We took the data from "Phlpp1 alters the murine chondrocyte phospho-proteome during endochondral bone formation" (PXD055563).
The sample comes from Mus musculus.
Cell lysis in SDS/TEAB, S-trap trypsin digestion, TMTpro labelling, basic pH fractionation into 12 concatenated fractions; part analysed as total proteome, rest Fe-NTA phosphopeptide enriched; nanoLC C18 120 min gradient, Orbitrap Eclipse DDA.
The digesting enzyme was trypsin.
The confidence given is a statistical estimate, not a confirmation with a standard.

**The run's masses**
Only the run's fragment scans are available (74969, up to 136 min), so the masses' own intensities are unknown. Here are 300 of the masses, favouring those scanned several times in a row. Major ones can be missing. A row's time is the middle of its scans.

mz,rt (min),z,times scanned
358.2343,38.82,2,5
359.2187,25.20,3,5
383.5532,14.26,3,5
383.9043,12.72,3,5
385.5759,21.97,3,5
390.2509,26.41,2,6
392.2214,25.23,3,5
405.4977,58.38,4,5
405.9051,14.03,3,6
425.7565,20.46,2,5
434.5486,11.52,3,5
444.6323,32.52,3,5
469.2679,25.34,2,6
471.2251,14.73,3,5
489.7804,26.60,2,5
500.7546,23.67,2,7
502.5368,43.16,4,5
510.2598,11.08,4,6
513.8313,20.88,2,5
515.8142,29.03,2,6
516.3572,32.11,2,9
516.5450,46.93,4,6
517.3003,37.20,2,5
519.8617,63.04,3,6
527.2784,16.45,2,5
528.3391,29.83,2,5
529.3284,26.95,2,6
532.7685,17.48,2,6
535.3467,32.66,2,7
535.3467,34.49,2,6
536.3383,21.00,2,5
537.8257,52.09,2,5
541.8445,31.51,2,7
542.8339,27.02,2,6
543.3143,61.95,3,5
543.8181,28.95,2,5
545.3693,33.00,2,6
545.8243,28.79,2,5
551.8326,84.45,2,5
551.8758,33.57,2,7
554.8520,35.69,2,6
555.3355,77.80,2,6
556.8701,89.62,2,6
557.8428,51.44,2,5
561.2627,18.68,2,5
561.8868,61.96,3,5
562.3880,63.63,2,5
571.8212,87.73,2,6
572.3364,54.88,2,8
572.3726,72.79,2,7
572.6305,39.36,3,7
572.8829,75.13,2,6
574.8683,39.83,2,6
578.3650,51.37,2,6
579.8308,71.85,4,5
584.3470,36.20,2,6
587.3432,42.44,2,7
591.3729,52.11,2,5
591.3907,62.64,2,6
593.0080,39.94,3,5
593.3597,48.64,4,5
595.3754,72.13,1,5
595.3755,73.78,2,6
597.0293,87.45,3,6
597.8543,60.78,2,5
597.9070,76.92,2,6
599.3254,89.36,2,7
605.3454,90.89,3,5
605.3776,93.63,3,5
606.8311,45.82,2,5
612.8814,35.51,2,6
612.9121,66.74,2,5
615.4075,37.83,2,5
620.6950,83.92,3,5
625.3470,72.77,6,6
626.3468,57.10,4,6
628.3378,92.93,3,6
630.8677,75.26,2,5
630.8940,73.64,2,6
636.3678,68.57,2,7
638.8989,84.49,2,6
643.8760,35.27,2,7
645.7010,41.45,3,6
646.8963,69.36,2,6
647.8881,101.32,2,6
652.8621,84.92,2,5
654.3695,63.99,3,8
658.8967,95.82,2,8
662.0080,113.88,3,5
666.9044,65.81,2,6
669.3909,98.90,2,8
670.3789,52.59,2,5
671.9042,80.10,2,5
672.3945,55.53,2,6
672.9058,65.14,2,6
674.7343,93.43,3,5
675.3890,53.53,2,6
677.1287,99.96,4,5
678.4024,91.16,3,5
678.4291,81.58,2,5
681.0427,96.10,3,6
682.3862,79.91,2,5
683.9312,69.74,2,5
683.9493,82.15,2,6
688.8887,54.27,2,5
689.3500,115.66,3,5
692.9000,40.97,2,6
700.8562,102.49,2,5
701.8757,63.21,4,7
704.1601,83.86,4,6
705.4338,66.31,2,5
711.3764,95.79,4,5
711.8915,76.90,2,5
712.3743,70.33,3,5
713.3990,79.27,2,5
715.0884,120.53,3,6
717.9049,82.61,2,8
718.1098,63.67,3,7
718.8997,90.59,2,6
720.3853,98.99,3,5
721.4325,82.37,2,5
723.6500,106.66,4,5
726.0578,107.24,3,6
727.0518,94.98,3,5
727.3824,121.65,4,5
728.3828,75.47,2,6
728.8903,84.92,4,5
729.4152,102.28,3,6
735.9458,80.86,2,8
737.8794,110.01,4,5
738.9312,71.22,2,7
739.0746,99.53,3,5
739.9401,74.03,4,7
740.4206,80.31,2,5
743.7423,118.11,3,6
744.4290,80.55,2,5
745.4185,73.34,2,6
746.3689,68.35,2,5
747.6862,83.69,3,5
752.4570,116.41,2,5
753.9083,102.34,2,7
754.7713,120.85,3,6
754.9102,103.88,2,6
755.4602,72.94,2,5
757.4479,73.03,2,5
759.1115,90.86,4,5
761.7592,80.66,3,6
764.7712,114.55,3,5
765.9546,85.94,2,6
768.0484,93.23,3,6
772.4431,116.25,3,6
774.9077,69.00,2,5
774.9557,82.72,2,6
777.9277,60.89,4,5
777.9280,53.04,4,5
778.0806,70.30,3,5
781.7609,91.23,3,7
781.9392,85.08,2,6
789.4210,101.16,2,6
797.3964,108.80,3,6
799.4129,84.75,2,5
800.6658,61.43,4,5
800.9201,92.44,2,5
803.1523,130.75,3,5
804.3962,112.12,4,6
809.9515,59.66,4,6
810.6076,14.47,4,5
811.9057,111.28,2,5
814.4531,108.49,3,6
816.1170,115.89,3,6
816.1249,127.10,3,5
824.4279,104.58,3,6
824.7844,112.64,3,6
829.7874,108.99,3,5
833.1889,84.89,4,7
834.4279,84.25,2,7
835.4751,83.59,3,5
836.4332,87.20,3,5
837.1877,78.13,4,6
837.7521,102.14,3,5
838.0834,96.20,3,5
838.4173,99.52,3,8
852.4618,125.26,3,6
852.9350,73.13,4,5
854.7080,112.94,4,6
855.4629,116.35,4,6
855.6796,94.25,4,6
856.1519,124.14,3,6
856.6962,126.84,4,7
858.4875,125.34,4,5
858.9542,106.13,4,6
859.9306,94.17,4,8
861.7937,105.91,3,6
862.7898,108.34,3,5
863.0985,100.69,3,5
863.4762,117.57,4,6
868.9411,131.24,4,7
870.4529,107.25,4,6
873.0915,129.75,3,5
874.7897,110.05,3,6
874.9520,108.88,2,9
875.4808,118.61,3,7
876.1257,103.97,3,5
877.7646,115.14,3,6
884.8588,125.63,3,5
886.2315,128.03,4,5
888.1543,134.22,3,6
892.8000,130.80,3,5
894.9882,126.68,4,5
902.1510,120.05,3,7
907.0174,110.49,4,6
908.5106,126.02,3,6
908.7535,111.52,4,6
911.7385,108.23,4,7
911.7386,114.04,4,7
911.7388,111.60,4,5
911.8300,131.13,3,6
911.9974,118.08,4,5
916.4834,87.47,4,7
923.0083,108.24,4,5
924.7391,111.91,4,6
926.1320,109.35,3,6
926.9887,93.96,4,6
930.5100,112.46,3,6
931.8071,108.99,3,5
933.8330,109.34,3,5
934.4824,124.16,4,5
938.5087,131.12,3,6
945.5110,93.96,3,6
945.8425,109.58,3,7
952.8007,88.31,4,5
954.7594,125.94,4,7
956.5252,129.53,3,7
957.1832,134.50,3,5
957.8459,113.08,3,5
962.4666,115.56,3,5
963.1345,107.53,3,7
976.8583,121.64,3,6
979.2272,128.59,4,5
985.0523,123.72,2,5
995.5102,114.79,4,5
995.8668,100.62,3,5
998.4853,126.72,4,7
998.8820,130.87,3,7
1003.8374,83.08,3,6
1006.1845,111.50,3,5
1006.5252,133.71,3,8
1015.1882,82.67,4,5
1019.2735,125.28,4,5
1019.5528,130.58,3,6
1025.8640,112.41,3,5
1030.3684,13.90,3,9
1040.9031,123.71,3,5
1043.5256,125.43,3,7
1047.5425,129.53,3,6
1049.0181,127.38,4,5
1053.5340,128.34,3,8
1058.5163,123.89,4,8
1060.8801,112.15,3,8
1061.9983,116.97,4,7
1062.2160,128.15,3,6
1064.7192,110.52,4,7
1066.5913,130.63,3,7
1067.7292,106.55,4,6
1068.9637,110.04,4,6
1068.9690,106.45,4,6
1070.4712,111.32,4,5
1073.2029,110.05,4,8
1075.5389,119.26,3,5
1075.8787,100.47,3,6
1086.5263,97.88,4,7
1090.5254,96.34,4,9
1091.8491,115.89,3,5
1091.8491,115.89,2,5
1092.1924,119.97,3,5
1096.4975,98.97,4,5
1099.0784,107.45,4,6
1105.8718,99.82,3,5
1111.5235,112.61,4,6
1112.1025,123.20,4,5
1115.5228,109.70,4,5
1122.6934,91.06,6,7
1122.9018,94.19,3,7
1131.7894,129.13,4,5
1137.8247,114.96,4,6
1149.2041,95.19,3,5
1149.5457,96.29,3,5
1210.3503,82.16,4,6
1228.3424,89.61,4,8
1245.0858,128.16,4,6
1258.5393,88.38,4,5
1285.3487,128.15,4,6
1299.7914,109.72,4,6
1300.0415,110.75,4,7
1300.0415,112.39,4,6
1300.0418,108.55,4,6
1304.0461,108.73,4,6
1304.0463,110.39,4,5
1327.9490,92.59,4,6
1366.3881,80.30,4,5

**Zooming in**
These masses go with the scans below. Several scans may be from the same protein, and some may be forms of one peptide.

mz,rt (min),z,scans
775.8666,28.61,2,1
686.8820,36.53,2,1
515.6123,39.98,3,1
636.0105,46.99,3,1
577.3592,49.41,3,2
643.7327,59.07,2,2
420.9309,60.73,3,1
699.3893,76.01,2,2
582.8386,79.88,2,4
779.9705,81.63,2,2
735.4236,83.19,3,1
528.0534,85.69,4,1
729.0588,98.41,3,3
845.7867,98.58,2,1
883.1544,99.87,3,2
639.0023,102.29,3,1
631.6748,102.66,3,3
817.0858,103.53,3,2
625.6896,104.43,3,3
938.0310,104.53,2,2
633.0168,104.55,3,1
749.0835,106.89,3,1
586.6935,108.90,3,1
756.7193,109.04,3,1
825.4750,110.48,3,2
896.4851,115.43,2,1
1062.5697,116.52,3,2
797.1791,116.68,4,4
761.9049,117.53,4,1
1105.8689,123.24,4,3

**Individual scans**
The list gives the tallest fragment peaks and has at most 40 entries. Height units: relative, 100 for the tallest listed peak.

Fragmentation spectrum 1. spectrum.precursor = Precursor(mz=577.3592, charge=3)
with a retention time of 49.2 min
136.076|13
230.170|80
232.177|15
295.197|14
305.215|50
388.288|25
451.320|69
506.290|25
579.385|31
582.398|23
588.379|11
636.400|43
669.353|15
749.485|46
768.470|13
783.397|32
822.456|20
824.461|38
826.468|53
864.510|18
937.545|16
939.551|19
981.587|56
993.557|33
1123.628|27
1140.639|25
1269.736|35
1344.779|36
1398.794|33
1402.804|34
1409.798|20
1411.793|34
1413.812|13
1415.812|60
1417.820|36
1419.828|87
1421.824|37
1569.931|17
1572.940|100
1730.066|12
Rank 1: [TMTpro]-K[TMTpro]EDLGQK[TMTpro] - very strong
Source protein: Protein transport protein Sec31A (Sec31a, Q3UPL0)
Ion assignments:
305.215 tag ion
451.320 y1
636.400 y3
749.485 y4
864.510 y5
981.587 b3
993.557 y6
1730.066 precursor

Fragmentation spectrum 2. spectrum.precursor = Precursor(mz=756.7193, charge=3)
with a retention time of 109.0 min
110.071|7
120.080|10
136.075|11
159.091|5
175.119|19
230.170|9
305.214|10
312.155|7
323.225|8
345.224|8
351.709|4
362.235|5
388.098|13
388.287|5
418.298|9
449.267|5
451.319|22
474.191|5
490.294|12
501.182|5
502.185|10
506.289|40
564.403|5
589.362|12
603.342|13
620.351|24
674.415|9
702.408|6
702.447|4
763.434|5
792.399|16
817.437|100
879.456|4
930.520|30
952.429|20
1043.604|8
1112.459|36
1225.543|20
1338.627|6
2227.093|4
Rank 1: [TMTpro]-GSGPVDLLLC[Carbamidomethyl]C[Carbamidomethyl]GDFQAVR - very strong
Source protein: Lariat debranching enzyme (Dbr1, Q923B1)
Ion assignments:
120.080 Imm-F
175.119 y1
305.214 tag ion
312.155 int PVD
345.224 y3
362.235 b1
449.267 b2
506.289 b3
603.342 b4
620.351 y5
674.415 a5
702.408 b5
792.399 y7
817.437 b6
930.520 b7
952.429 y8
1043.604 b8
1112.459 y9
1225.543 y10
1338.627 y11

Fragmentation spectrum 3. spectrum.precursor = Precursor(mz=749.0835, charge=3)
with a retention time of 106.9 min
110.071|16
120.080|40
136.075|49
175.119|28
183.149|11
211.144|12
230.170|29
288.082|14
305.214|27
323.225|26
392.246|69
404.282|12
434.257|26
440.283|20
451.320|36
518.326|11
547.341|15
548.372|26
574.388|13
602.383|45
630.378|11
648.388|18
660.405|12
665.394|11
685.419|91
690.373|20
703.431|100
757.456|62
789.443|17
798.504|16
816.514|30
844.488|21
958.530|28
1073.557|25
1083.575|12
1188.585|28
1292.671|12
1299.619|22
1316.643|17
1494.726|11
Rank 1: [TMTpro]-SPLTILQDDNSPGTLTLR - very strong
Source protein: Cell division cycle-associated protein 3 (Cdca3, Q99M54)
Ion assignments:
175.119 y1
183.149 int PL-CO
211.144 int PL
305.214 tag ion
392.246 b1
574.388 a3
602.383 b3
660.405 y6
685.419 b4-H2O
703.431 b4
757.456 y7
798.504 b5-H2O
816.514 b5
844.488 y8
958.530 y9
1073.557 y10
1188.585 y11
1299.619 y12-NH3
1316.643 y12

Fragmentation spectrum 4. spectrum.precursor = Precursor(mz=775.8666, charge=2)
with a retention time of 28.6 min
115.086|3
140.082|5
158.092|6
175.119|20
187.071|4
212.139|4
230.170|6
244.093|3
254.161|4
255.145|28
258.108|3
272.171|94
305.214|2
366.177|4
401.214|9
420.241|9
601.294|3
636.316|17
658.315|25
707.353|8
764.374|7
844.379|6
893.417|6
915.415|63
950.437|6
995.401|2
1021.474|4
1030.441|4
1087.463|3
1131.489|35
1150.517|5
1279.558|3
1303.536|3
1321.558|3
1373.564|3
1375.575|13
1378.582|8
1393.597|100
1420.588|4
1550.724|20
Rank 1: [TMTpro]-DTDAGEGAEEPR - very strong
Source protein: Nuclear factor NF-kappa-B p100 subunit (Nfkb2, Q9WTK5)
Ion assignments:
158.092 y1-NH3
175.119 y1
187.071 int DA
244.093 int DAG
254.161 y2-H2O
255.145 y2-NH3
258.108 int AGE
272.171 y2
305.214 tag ion
401.214 y3
420.241 b1
601.294 y5
636.316 b3
658.315 y6
707.353 b4
764.374 b5
844.379 y8
893.417 b6
915.415 y9
950.437 b7
1021.474 b8
1030.441 y10
1131.489 y11
1150.517 b9
1279.558 b10
1550.724 precursor

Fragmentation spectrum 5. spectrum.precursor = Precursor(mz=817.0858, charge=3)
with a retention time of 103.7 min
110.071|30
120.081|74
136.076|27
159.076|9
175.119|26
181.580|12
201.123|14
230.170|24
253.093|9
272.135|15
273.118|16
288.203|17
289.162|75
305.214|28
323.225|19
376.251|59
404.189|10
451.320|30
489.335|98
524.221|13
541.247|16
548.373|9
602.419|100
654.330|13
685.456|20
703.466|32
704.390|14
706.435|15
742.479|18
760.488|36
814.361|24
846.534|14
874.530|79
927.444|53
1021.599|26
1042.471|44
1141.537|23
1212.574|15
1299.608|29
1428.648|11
Rank 1: [TMTpro]-ALLTGNFESAVDLC[Carbamidomethyl]LHDNR - very strong
Source protein: Protein transport protein Sec31A (Sec31a, Q3UPL0)
Ion assignments:
110.071 Imm-H
120.081 Imm-F
159.076 int TG
175.119 y1
253.093 int HD
272.135 y2-NH3
273.118 int TGN
289.162 y2
305.214 tag ion
376.251 b1
404.189 y3
489.335 b2
524.221 y4-NH3
541.247 y4
602.419 b3
654.330 y5
685.456 b4-H2O
703.466 b4
742.479 b5-H2O
760.488 b5
814.361 y6
846.534 a6
874.530 b6
927.444 y7
1021.599 b7
1042.471 y8
1141.537 y9
1212.574 y10
1299.608 y11
1428.648 y12

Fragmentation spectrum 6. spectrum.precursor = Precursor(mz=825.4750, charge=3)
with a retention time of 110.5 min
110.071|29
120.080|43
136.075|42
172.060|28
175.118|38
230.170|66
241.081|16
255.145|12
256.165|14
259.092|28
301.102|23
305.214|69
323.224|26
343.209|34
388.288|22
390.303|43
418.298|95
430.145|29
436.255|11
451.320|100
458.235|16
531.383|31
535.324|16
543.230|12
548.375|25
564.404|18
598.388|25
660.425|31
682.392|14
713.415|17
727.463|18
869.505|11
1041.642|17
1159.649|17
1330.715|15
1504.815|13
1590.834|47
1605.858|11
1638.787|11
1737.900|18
Rank 1: [TMTpro]-K[TMTpro]FPYC[Carbamidomethyl]EATLLQQLVR - very strong
Source protein: Ankyrin repeat and MYND domain-containing protein 2 (Ankmy2, Q3TPE9)
Ion assignments:
120.080 Imm-F
136.075 Imm-Y
175.118 y1
305.214 tag ion
1041.642 y9
1330.715 y11
1504.815 b7
1590.834 y13
1605.858 b8
1737.900 y14

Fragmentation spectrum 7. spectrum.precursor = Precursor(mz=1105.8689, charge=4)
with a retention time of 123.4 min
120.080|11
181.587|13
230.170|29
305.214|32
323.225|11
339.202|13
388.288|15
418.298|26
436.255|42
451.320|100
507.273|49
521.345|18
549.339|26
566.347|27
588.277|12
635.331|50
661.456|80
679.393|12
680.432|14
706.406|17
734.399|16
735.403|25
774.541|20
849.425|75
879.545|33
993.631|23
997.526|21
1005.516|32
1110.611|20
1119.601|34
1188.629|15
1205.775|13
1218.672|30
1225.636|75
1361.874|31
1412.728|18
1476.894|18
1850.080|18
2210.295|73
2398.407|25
Rank 1: [TMTpro]-LSSSFGNLDPFGTGQPLPPLQIPQQSAQHSIVLPLK[TMTpro] - strong
Source protein: Protein transport protein Sec31A (Sec31a, Q3UPL0)
Ion assignments:
120.080 Imm-F
305.214 tag ion
339.202 int QPL
418.298 b1
436.255 int QPLP
451.320 y1
549.339 int PPLQI
588.277 int PFGTGQ
661.456 y3
679.393 b4
774.541 y4
997.526 b7
1110.611 b8
1225.636 b9
1850.080 y14
2398.407 y19

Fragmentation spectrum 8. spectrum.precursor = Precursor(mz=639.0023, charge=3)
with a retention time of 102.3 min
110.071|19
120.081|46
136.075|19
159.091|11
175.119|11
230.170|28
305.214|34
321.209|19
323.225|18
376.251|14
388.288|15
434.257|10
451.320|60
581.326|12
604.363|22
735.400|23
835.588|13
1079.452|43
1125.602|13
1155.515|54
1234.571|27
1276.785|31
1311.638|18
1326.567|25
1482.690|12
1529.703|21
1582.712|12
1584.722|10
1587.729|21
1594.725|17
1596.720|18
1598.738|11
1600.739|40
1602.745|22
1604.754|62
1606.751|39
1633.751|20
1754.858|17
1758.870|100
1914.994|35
Rank 1: [TMTpro]-ALDTMNFDVMK[TMTpro], carrying a sodium ion in place of a proton (+21.982 Da) at an undetermined site - very weak
Source protein: a variant or close relative of Polyadenylate-binding protein 1 (Pabpc1, P29341), if the peptide is right
Ion assignments:
120.081 Imm-F
305.214 tag ion
376.251 b1
451.320 y1
604.363 b3
1234.571 b8
1311.638 y8
1914.994 precursor

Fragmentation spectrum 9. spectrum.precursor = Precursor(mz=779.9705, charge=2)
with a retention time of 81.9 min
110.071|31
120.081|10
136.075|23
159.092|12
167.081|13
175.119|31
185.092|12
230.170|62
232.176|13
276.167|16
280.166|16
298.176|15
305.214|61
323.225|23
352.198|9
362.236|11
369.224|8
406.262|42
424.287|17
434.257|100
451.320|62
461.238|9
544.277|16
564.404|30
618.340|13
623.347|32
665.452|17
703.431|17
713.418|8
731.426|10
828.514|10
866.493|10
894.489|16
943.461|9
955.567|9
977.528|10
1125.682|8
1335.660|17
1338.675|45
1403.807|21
Rank 1: [TMTpro]-EPSLYTIK[TMTpro] - very strong
Source protein: Coatomer subunit zeta-2 (Copz2, Q9JHH9)
Ion assignments:
136.075 Imm-Y
280.166 int PSL-H2O
298.176 int PSL
305.214 tag ion
406.262 a1
434.257 b1
451.320 y1
461.238 int PSLY
564.404 y2
618.340 b3
665.452 y3
703.431 a4
713.418 b4-H2O
731.426 b4
828.514 y4
866.493 a5
894.489 b5
977.528 b6-H2O
1125.682 y7

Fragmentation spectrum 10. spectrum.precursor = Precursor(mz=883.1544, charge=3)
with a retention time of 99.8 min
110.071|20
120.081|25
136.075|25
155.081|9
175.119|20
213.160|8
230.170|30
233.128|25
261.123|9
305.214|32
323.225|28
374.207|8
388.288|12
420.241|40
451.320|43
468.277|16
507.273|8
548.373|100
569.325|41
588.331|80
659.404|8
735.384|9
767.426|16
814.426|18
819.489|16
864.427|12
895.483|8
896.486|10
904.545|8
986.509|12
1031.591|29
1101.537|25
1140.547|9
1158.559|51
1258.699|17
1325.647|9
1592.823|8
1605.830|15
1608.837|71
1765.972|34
Rank 1: [TMTpro]-DPAPETADGPYLVIVEQPK[TMTpro] - very strong
Source protein: Nuclear factor NF-kappa-B p100 subunit (Nfkb2, Q9WTK5)
Ion assignments:
136.075 Imm-Y
155.081 int GP
213.160 int LV
233.128 int PY-CO
261.123 int PY
305.214 tag ion
374.207 int PYL
420.241 b1
451.320 y1
548.373 y2
588.331 b3
659.404 y3-NH3
814.426 b5
904.545 y5
986.509 b7
1101.537 b8
1140.547 b9-H2O
1158.559 b9

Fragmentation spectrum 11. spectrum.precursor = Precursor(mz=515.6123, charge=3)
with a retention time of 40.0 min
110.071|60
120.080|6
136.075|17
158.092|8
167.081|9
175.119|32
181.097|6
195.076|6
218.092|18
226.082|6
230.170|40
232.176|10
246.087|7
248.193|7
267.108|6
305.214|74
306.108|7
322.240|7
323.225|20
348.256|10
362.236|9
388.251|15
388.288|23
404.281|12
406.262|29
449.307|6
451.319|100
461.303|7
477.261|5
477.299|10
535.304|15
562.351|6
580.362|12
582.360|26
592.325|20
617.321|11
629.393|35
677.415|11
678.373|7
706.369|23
Rank 1: [TMTpro]-TEGNEQMK[TMTpro] - very strong
Source protein: Small glutamine-rich tetratricopeptide repeat-containing protein alpha (Sgta, Q8BJU0)
Ion assignments:
305.214 tag ion
406.262 b1
451.319 y1
535.304 b2
582.360 y2
592.325 b3
678.373 a4
706.369 b4

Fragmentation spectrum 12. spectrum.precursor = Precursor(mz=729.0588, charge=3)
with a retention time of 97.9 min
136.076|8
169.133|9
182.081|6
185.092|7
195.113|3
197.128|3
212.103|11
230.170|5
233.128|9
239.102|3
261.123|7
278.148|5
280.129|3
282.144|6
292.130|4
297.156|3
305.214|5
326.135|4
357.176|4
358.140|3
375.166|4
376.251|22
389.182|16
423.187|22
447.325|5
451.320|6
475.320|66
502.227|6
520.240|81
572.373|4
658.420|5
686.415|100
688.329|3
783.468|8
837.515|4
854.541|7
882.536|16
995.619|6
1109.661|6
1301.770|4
Rank 1: [TMTpro]-AVPNPVINPYQPAPPSGY - very strong
Source protein: Polyadenylate-binding protein 1 (Pabpc1, P29341)
Ion assignments:
136.076 Imm-Y
169.133 int VP-CO
182.081 y1
185.092 int PS
195.113 int PP
197.128 int VP
212.103 int PN
233.128 int PY-CO
239.102 y2
261.123 int PY
282.144 int PPS
292.130 int YQ
297.156 int QPA
305.214 tag ion
326.135 y3
375.166 int NPY
376.251 b1
389.182 int PYQ
423.187 y4
447.325 a2
475.320 b2
502.227 y5-H2O
520.240 y5
572.373 b3
658.420 a4
686.415 b4
688.329 y7
783.468 b5
854.541 a6
882.536 b6
995.619 b7
1109.661 b8

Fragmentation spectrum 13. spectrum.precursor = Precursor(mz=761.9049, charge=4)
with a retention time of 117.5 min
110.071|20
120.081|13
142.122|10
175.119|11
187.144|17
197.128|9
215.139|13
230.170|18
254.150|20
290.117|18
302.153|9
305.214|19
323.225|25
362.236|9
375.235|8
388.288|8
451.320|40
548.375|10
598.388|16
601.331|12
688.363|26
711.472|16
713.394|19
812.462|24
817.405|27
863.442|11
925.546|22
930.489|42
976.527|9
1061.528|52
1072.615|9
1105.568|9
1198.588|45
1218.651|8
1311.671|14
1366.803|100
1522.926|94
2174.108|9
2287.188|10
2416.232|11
Rank 1: [TMTpro]-ITGMLLEIDNSELLHMLESPESLR - strong
Source protein: Polyadenylate-binding protein 1 (Pabpc1, P29341)
Ion assignments:
110.071 Imm-H
175.119 y1
290.117 int TGM
302.153 int GML
305.214 tag ion
375.235 y3
548.375 a3
601.331 y5
688.363 y6
817.405 y7
930.489 y8
1061.528 y9
1198.588 y10
1311.671 y11
Probably co-isolated: [TMTpro]-GFGFVLFK[TMTpro] [z=2] - y1 451.320, y2 598.388, y3 711.472, b4 713.394, b5 812.462, b6 925.546, b7 1072.615

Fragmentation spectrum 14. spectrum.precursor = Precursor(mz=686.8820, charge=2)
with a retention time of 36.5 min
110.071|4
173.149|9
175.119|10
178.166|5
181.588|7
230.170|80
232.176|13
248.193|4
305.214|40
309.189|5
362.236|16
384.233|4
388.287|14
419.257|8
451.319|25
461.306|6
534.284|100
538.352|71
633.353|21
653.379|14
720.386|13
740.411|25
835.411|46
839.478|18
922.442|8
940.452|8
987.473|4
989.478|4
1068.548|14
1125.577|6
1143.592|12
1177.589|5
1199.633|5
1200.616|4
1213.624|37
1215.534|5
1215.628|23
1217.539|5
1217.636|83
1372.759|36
Rank 1: [TMTpro]-GGDVSDSK[TMTpro] - very strong
Source protein: Nuclear factor NF-kappa-B p100 subunit (Nfkb2, Q9WTK5)
Ion assignments:
305.214 tag ion
362.236 b1
419.257 b2
451.319 y1
534.284 b3
538.352 y2
633.353 b4
653.379 y3
720.386 b5
740.411 y4
835.411 b6
839.478 y5
922.442 b7
1372.759 precursor

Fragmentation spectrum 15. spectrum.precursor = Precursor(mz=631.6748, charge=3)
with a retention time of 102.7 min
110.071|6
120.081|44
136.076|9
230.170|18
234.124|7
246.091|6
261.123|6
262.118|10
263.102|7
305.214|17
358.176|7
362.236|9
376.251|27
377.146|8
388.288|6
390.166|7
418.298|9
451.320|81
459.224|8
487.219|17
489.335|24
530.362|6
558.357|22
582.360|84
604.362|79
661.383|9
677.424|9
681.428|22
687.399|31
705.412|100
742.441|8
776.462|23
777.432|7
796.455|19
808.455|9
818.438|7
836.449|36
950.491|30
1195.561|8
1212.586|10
Rank 1: [TMTpro]-ALDTMNFDVMK[TMTpro] - very strong
Source protein: a variant or close relative of Polyadenylate-binding protein 1 (Pabpc1, P29341)
Ion assignments:
120.081 Imm-F
234.124 int NF-CO
246.091 int MN
262.118 int NF
263.102 int FD
305.214 tag ion
376.251 b1
377.146 int NFD
451.320 y1
489.335 b2
582.360 y2
604.362 b3
681.428 y3
687.399 b4-H2O
705.412 b4
796.455 y4
808.455 a5
818.438 b5-H2O
836.449 b5
950.491 b6
1195.561 b8-NH3
1212.586 b8

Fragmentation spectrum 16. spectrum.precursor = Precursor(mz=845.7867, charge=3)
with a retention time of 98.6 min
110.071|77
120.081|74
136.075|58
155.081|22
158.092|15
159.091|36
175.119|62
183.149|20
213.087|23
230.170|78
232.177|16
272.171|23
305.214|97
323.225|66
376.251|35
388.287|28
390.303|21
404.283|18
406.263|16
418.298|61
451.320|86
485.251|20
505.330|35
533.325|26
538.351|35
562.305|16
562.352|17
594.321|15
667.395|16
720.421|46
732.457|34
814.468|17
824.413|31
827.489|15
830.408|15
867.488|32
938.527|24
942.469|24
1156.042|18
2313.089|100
Rank 1: [TMTpro]-LSASGFAQGVSIEAMNESK[TMTpro] at M+1 - strong
Source protein: INO80 complex subunit C (Ino80c, Q8BHA0)
Ion assignments:
120.081 Imm-F
305.214 tag ion
390.303 a1
418.298 b1
451.320 y1
505.330 b2
538.351 y2
667.395 y3
720.421 b5
867.488 b6
938.527 b7

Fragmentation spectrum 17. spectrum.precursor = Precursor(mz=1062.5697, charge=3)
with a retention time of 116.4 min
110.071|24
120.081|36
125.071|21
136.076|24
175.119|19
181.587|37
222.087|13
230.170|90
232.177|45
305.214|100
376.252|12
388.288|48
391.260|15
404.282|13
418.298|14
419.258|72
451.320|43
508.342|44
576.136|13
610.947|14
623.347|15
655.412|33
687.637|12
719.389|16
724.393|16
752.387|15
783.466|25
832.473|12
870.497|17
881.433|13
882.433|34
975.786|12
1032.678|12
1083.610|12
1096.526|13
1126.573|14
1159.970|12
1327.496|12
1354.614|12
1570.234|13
Rank 1: [TMTpro]-NFGEEVDDGNLK[TMTpro]ELFSQFGK[TMTpro] - strong
Source protein: a variant or close relative of Polyadenylate-binding protein 1 (Pabpc1, P29341)
Ion assignments:
120.081 Imm-F
305.214 tag ion
391.260 a1
419.258 b1
451.320 y1
508.342 y2
623.347 b3
655.412 y3
724.393 a4
752.387 b4
783.466 y4
870.497 y5
881.433 b5

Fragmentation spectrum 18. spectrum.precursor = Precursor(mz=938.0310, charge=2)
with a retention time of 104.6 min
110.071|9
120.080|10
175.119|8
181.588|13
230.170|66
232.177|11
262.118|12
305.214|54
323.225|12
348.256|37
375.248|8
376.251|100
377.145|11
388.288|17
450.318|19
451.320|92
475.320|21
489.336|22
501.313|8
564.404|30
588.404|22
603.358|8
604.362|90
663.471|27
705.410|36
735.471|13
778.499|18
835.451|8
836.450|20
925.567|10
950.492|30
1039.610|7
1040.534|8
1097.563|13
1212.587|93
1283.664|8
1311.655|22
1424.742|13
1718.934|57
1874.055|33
Rank 1: [TMTpro]-ALDTMNFDVIK[TMTpro] - very strong
Source protein: Polyadenylate-binding protein 1 (Pabpc1, P29341)
Ion assignments:
120.080 Imm-F
262.118 int NF
305.214 tag ion
348.256 a1
376.251 b1
377.145 int NFD
451.320 y1
489.336 b2
564.404 y2
604.362 b3
663.471 y3
705.410 b4
778.499 y4
836.450 b5
925.567 y5
950.492 b6
1039.610 y6
1097.563 b7
1212.587 b8
1283.664 a9
1311.655 b9
1424.742 b10

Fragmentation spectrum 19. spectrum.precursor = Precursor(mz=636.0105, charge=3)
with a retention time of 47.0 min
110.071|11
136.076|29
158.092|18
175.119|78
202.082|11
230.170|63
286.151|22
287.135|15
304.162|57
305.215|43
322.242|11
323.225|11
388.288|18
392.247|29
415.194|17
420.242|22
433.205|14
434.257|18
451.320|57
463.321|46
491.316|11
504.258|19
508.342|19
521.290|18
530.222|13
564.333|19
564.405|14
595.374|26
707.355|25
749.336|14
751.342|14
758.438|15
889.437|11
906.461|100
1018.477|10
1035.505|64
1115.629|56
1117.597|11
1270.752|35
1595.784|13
Rank 1: [TMTpro]-RDNTN[Deamidated]EIYSGK[TMTpro] - moderate or [TMTpro]-RDN[Deamidated]TNEIYSGK[TMTpro] - very weak
These differ only in where the modification sits.
Source protein: Integrin beta-1 (Itgb1, P09055)
Ion assignments, assuming the first:
136.076 Imm-Y
305.215 tag ion
451.320 y1
491.316 y2-NH3
508.342 y2
595.374 y3
758.438 y4
889.437 b5-NH3
906.461 b5
1018.477 b6-NH3
1035.505 b6

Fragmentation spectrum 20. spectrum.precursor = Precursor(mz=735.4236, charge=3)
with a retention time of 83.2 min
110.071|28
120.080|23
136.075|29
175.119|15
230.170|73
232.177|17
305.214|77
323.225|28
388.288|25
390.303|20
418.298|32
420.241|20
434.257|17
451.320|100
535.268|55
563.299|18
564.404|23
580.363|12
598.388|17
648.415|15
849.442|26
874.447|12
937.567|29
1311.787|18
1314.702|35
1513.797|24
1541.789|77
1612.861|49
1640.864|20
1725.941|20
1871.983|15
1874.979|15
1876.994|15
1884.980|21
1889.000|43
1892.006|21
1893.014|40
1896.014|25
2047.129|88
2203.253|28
Rank 1: [TMTpro]-EEFRPTIYSNVIK[TMTpro] - strong
Source protein: Guanine nucleotide-binding protein subunit alpha-13 (Gna13, P27601)
Ion assignments:
120.080 Imm-F
136.075 Imm-Y
305.214 tag ion
434.257 b1
451.320 y1
563.299 b2
564.404 y2
849.442 b4-NH3
1513.797 a10
1541.789 b10
1612.861 a11
1640.864 b11

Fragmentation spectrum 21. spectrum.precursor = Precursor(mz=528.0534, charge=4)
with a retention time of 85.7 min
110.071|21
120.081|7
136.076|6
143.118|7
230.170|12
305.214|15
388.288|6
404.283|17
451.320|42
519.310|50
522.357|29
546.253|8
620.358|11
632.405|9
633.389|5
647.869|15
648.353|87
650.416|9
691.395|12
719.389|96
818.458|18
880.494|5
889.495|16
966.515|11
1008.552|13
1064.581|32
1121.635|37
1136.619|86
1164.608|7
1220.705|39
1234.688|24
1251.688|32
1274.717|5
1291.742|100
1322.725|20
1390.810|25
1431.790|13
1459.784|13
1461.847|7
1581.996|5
Rank 1: none found

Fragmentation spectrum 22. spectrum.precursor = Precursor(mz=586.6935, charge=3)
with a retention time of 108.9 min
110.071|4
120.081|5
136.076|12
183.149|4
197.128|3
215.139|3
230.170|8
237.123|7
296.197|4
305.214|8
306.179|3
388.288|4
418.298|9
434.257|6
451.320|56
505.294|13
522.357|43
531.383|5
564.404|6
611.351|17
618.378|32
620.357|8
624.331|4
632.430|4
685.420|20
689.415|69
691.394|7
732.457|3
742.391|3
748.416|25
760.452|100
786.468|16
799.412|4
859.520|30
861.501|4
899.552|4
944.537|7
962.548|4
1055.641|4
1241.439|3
Rank 1: [TMTpro]-EALAAVLTYAK[TMTpro] - very strong
Source protein: Protein transport protein Sec31A (Sec31a, Q3UPL0)
Ion assignments:
136.076 Imm-Y
197.128 int LT-H2O
215.139 int LT
305.214 tag ion
434.257 b1
451.320 y1
505.294 b2
522.357 y2
618.378 b3
685.420 y3
689.415 b4
732.457 a5
760.452 b5
786.468 y4
859.520 b6
899.552 y5
1055.641 b8-H2O

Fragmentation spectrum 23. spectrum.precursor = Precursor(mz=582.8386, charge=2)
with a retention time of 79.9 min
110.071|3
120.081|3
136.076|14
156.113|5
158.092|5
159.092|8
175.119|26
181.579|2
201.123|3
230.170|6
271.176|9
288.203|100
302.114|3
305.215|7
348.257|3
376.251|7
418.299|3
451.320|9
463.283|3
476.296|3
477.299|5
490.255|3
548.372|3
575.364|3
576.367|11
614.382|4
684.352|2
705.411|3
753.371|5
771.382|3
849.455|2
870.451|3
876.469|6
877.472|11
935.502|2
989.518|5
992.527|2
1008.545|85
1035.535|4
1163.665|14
Rank 1: [TMTpro]-ATVWDLR - very strong
Source protein: Protein transport protein Sec31A (Sec31a, Q3UPL0)
Ion assignments:
158.092 y1-NH3
159.092 Imm-W
175.119 y1
201.123 int TV
271.176 y2-NH3
288.203 y2
302.114 int WD
305.215 tag ion
348.257 a1
376.251 b1
477.299 b2
548.372 a3
576.367 b3
877.472 b5

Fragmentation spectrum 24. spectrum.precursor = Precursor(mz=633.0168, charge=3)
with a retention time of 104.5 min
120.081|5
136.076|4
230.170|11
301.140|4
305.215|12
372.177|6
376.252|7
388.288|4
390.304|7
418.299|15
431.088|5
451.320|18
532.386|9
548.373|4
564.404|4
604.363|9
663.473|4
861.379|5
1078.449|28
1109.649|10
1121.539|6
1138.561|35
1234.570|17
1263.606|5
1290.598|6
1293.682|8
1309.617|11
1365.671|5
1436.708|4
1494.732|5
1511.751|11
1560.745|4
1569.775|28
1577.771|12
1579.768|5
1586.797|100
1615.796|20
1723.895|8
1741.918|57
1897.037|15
Rank 1: [TMTpro]-ALDTMNFDVIK[TMTpro] with a sodium ion in place of a proton (+21.982 Da); the site is not settled - weak
Source protein: Polyadenylate-binding protein 1 (Pabpc1, P29341), if the peptide is right
Ion assignments:
120.081 Imm-F
305.215 tag ion
376.252 b1
451.320 y1
564.404 y2
604.363 b3
663.473 y3
1234.570 b8
1293.682 y8
1897.037 precursor

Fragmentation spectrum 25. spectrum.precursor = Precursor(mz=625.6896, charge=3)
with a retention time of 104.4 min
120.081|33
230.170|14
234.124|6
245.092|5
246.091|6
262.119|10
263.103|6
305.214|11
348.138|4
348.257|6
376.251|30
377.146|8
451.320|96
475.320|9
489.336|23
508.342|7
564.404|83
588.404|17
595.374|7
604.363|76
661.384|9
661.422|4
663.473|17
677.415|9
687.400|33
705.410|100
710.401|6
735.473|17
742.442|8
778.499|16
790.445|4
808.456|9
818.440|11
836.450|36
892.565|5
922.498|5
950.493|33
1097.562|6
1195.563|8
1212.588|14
Same neutral mass as scan 18, in a different charge state and at about the same time. Recurring here: scan 18's b5, b6, b7, b8, y1, y2, y3 and y4.
Rank 1: [TMTpro]-ALDTMNFDVIK[TMTpro] - very strong
Source protein: Polyadenylate-binding protein 1 (Pabpc1, P29341)
Ion assignments:
120.081 Imm-F
234.124 int NF-CO
246.091 int MN
262.119 int NF
263.103 int FD
305.214 tag ion
348.257 a1
376.251 b1
377.146 int NFD
451.320 y1
489.336 b2
564.404 y2
604.363 b3
663.473 y3
677.415 a4
687.400 b4-H2O
705.410 b4
778.499 y4
808.456 a5
818.440 b5-H2O
836.450 b5
922.498 a6
950.493 b6
1097.562 b7
1195.563 b8-NH3
1212.588 b8

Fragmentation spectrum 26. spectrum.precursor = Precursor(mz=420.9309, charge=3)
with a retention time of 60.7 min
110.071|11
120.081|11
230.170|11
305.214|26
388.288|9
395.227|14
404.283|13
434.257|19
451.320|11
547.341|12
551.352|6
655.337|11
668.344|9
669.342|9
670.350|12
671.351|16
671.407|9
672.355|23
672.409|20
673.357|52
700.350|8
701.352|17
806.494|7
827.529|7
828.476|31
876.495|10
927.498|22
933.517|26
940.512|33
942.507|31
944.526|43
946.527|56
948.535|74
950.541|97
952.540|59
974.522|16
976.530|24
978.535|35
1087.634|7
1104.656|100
Rank 1: no reliable match

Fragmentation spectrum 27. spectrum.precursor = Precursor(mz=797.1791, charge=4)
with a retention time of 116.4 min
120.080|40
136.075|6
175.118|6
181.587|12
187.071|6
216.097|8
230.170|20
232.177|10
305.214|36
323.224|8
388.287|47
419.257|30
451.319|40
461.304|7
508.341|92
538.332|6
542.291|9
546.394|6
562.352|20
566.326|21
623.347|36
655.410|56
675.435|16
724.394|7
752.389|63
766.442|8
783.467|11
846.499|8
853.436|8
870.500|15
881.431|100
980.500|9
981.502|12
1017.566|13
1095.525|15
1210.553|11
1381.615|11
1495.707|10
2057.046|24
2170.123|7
The same neutral mass as scan 17, at another charge and at about the same time. Recurring here: scan 17's b3, b4, b5, y1, y2, y3, y4 and y5.
Rank 1: [TMTpro]-NFGEEVDDGNLK[TMTpro]ELFSQFGK[TMTpro] - very strong
Source protein: a variant or close relative of Polyadenylate-binding protein 1 (Pabpc1, P29341)
Ion assignments:
120.080 Imm-F
187.071 int GE
216.097 int SQ
305.214 tag ion
419.257 b1
451.319 y1
508.341 y2
538.332 a2
546.394 int LK[TMTpro]
562.352 int K[TMTpro]E
566.326 b2
623.347 b3
655.410 y3
675.435 int LK[TMTpro]E
724.394 a4
752.389 b4
766.442 y4-NH3
783.467 y4
846.499 y9++
853.436 a5
870.500 y5
881.431 b5
980.500 b6
1017.566 y6
1095.525 b7
1210.553 b8
1381.615 b10

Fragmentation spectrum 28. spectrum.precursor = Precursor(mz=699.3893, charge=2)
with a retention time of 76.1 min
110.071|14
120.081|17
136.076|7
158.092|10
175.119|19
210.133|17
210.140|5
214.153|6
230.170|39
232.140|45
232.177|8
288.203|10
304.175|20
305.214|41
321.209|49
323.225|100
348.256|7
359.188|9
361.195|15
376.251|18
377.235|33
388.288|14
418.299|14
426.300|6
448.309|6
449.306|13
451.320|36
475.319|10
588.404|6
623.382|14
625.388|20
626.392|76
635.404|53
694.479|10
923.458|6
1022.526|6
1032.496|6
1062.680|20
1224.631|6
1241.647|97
Rank 1: [TMTpro]-AVLSAASFDGR - very strong
Source protein: Protein transport protein Sec31A (Sec31a, Q3UPL0)
Ion assignments:
120.081 Imm-F
158.092 y1-NH3
175.119 y1
232.140 y2
305.214 tag ion
348.256 a1
376.251 b1
475.319 b2
588.404 b3
923.458 y9
1022.526 y10

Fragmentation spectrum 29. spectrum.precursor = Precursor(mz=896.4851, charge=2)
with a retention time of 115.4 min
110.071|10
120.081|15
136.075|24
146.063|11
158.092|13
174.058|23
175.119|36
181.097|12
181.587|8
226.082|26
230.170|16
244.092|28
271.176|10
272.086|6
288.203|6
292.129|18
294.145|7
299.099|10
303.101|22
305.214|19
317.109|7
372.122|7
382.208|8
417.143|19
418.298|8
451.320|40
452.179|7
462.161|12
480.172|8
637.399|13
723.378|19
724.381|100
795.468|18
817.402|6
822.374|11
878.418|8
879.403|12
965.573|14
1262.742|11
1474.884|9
Rank 1: [Acetyl]-MENIPTVGLGTWK[TMTpro] - very strong
Source protein: 1,5-anhydro-D-fructose reductase (Akr1e2, Q9DCT1)
Ion assignments:
146.063 a1
174.058 b1
303.101 b2
305.214 tag ion
417.143 b3
451.320 y1
637.399 y2
795.468 y4
965.573 y6
1262.742 y9

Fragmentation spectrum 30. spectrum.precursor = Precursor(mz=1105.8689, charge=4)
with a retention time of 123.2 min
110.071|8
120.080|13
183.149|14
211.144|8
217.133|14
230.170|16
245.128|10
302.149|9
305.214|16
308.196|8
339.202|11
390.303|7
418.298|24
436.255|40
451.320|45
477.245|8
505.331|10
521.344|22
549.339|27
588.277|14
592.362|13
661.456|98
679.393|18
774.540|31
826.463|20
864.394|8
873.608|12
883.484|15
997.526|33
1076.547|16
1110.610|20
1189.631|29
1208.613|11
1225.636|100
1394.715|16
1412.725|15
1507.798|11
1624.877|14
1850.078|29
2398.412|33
Same precursor as scan 7 and at about the same time. Recurring here: that scan's b7, b8, b9, y1, y3, y4, y14 and y19.
Rank 1: [TMTpro]-LSSSFGNLDPFGTGQPLPPLQIPQQSAQHSIVLPLK[TMTpro] - strong
Source protein: Protein transport protein Sec31A (Sec31a, Q3UPL0)
Ion assignments:
110.071 Imm-H
120.080 Imm-F
183.149 int PL-CO
211.144 int PL
217.133 int PF-CO
245.128 int PF
302.149 int PFG
305.214 tag ion
308.196 int PLP
339.202 int QPL
390.303 a1
418.298 b1
436.255 int QPLP
451.320 y1
505.331 b2
549.339 int PPLQI
588.277 int PFGTGQ
592.362 b3
661.456 y3
679.393 b4
774.540 y4
826.463 b5
873.608 y5
883.484 b6
997.526 b7
1110.610 b8
1208.613 b9-NH3
1225.636 b9
1850.078 y14
2398.412 y19

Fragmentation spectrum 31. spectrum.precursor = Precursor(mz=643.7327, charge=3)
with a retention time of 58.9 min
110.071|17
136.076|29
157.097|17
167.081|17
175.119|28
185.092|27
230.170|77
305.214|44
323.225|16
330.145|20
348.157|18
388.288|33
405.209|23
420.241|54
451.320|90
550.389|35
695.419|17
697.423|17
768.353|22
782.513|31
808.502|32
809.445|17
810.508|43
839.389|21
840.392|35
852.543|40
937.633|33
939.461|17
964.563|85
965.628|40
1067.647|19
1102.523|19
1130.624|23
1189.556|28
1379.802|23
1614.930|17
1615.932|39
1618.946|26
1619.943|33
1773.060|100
Rank 1: [TMTpro]-DK[TMTpro]LPSTEVK[TMTpro] - very strong
Source protein: Nuclear factor NF-kappa-B p100 subunit (Nfkb2, Q9WTK5)
Ion assignments:
305.214 tag ion
420.241 b1
451.320 y1
550.389 y2
852.543 b2
937.633 a3
964.563 y6
965.628 b3
1379.802 b7

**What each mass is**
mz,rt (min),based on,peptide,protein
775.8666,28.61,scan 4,[TMTpro]-DTDAGEGAEEPR,Nfkb2
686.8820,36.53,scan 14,[TMTpro]-GGDVSDSK[TMTpro],Nfkb2
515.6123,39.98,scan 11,[TMTpro]-TEGNEQMK[TMTpro],Sgta
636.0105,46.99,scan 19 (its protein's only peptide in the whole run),[TMTpro]-RDNTN[Deamidated]EIYSGK[TMTpro] (site uncertain),Itgb1 (rests on one peptide)
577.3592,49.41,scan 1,[TMTpro]-K[TMTpro]EDLGQK[TMTpro],Sec31a
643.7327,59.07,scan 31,[TMTpro]-DK[TMTpro]LPSTEVK[TMTpro],Nfkb2
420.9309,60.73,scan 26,not assigned,-
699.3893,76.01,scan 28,[TMTpro]-AVLSAASFDGR,Sec31a
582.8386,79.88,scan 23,[TMTpro]-ATVWDLR,Sec31a
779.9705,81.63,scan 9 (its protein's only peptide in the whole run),[TMTpro]-EPSLYTIK[TMTpro],Copz2 (rests on one peptide)
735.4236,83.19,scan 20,[TMTpro]-EEFRPTIYSNVIK[TMTpro],Gna13
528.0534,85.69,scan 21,not assigned,-
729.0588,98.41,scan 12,[TMTpro]-AVPNPVINPYQPAPPSGY,Pabpc1
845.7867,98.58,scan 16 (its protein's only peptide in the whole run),[TMTpro]-LSASGFAQGVSIEAMNESK[TMTpro] at M+1,Ino80c (rests on one peptide)
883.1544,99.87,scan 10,[TMTpro]-DPAPETADGPYLVIVEQPK[TMTpro],Nfkb2
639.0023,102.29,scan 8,"[TMTpro]-ALDTMNFDVMK[TMTpro] and a sodium ion in place of a proton (+21.982 Da), position not fixed by the fragments (only a guess)","a variant or close relative of Pabpc1, if the peptide is right"
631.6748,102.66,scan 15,[TMTpro]-ALDTMNFDVMK[TMTpro],a variant or close relative of Pabpc1
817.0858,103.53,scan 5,[TMTpro]-ALLTGNFESAVDLC[Carbamidomethyl]LHDNR,Sec31a
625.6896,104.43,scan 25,[TMTpro]-ALDTMNFDVIK[TMTpro],Pabpc1
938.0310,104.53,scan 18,[TMTpro]-ALDTMNFDVIK[TMTpro],Pabpc1
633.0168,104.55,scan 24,[TMTpro]-ALDTMNFDVIK[TMTpro] + a sodium ion in place of a proton (+21.982 Da) (site open) (only a guess),"Pabpc1, if the peptide is right"
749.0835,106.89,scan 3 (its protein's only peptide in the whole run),[TMTpro]-SPLTILQDDNSPGTLTLR,Cdca3 (rests on one peptide)
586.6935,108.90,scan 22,[TMTpro]-EALAAVLTYAK[TMTpro],Sec31a
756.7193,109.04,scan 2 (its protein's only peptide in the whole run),[TMTpro]-GSGPVDLLLC[Carbamidomethyl]C[Carbamidomethyl]GDFQAVR,Dbr1 (rests on one peptide)
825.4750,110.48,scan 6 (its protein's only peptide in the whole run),[TMTpro]-K[TMTpro]FPYC[Carbamidomethyl]EATLLQQLVR,Ankmy2 (rests on one peptide)
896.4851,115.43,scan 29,[Acetyl]-MENIPTVGLGTWK[TMTpro],Akr1e2
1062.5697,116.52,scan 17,[TMTpro]-NFGEEVDDGNLK[TMTpro]ELFSQFGK[TMTpro],a variant or close relative of Pabpc1
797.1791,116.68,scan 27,[TMTpro]-NFGEEVDDGNLK[TMTpro]ELFSQFGK[TMTpro],a variant or close relative of Pabpc1
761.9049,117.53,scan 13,[TMTpro]-ITGMLLEIDNSELLHMLESPESLR,Pabpc1
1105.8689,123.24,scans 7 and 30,[TMTpro]-LSSSFGNLDPFGTGQPLPPLQIPQQSAQHSIVLPLK[TMTpro],Sec31a

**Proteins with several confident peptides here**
- Scans 1, 5, 7, 22, 23, 28 and 30: 6 peptides of Protein transport protein Sec31A (Sec31a, Q3UPL0). These scans cover residues 193-199, 317-327, 349-384, 496-502, 575-593 and 650-660 of its 1230 residues.
- Scans 4, 10, 14 and 31: 4 peptides of Nuclear factor NF-kappa-B p100 subunit (Nfkb2, Q9WTK5). These scans cover residues 29-47, 314-321, 413-424 and 854-862 of its 899 residues.
- Scans 12, 13, 15, 17, 18, 25 and 27: 5 peptides of Polyadenylate-binding protein 1 (Pabpc1, P29341) or of its close relatives. Scans 8 and 24 may belong here too.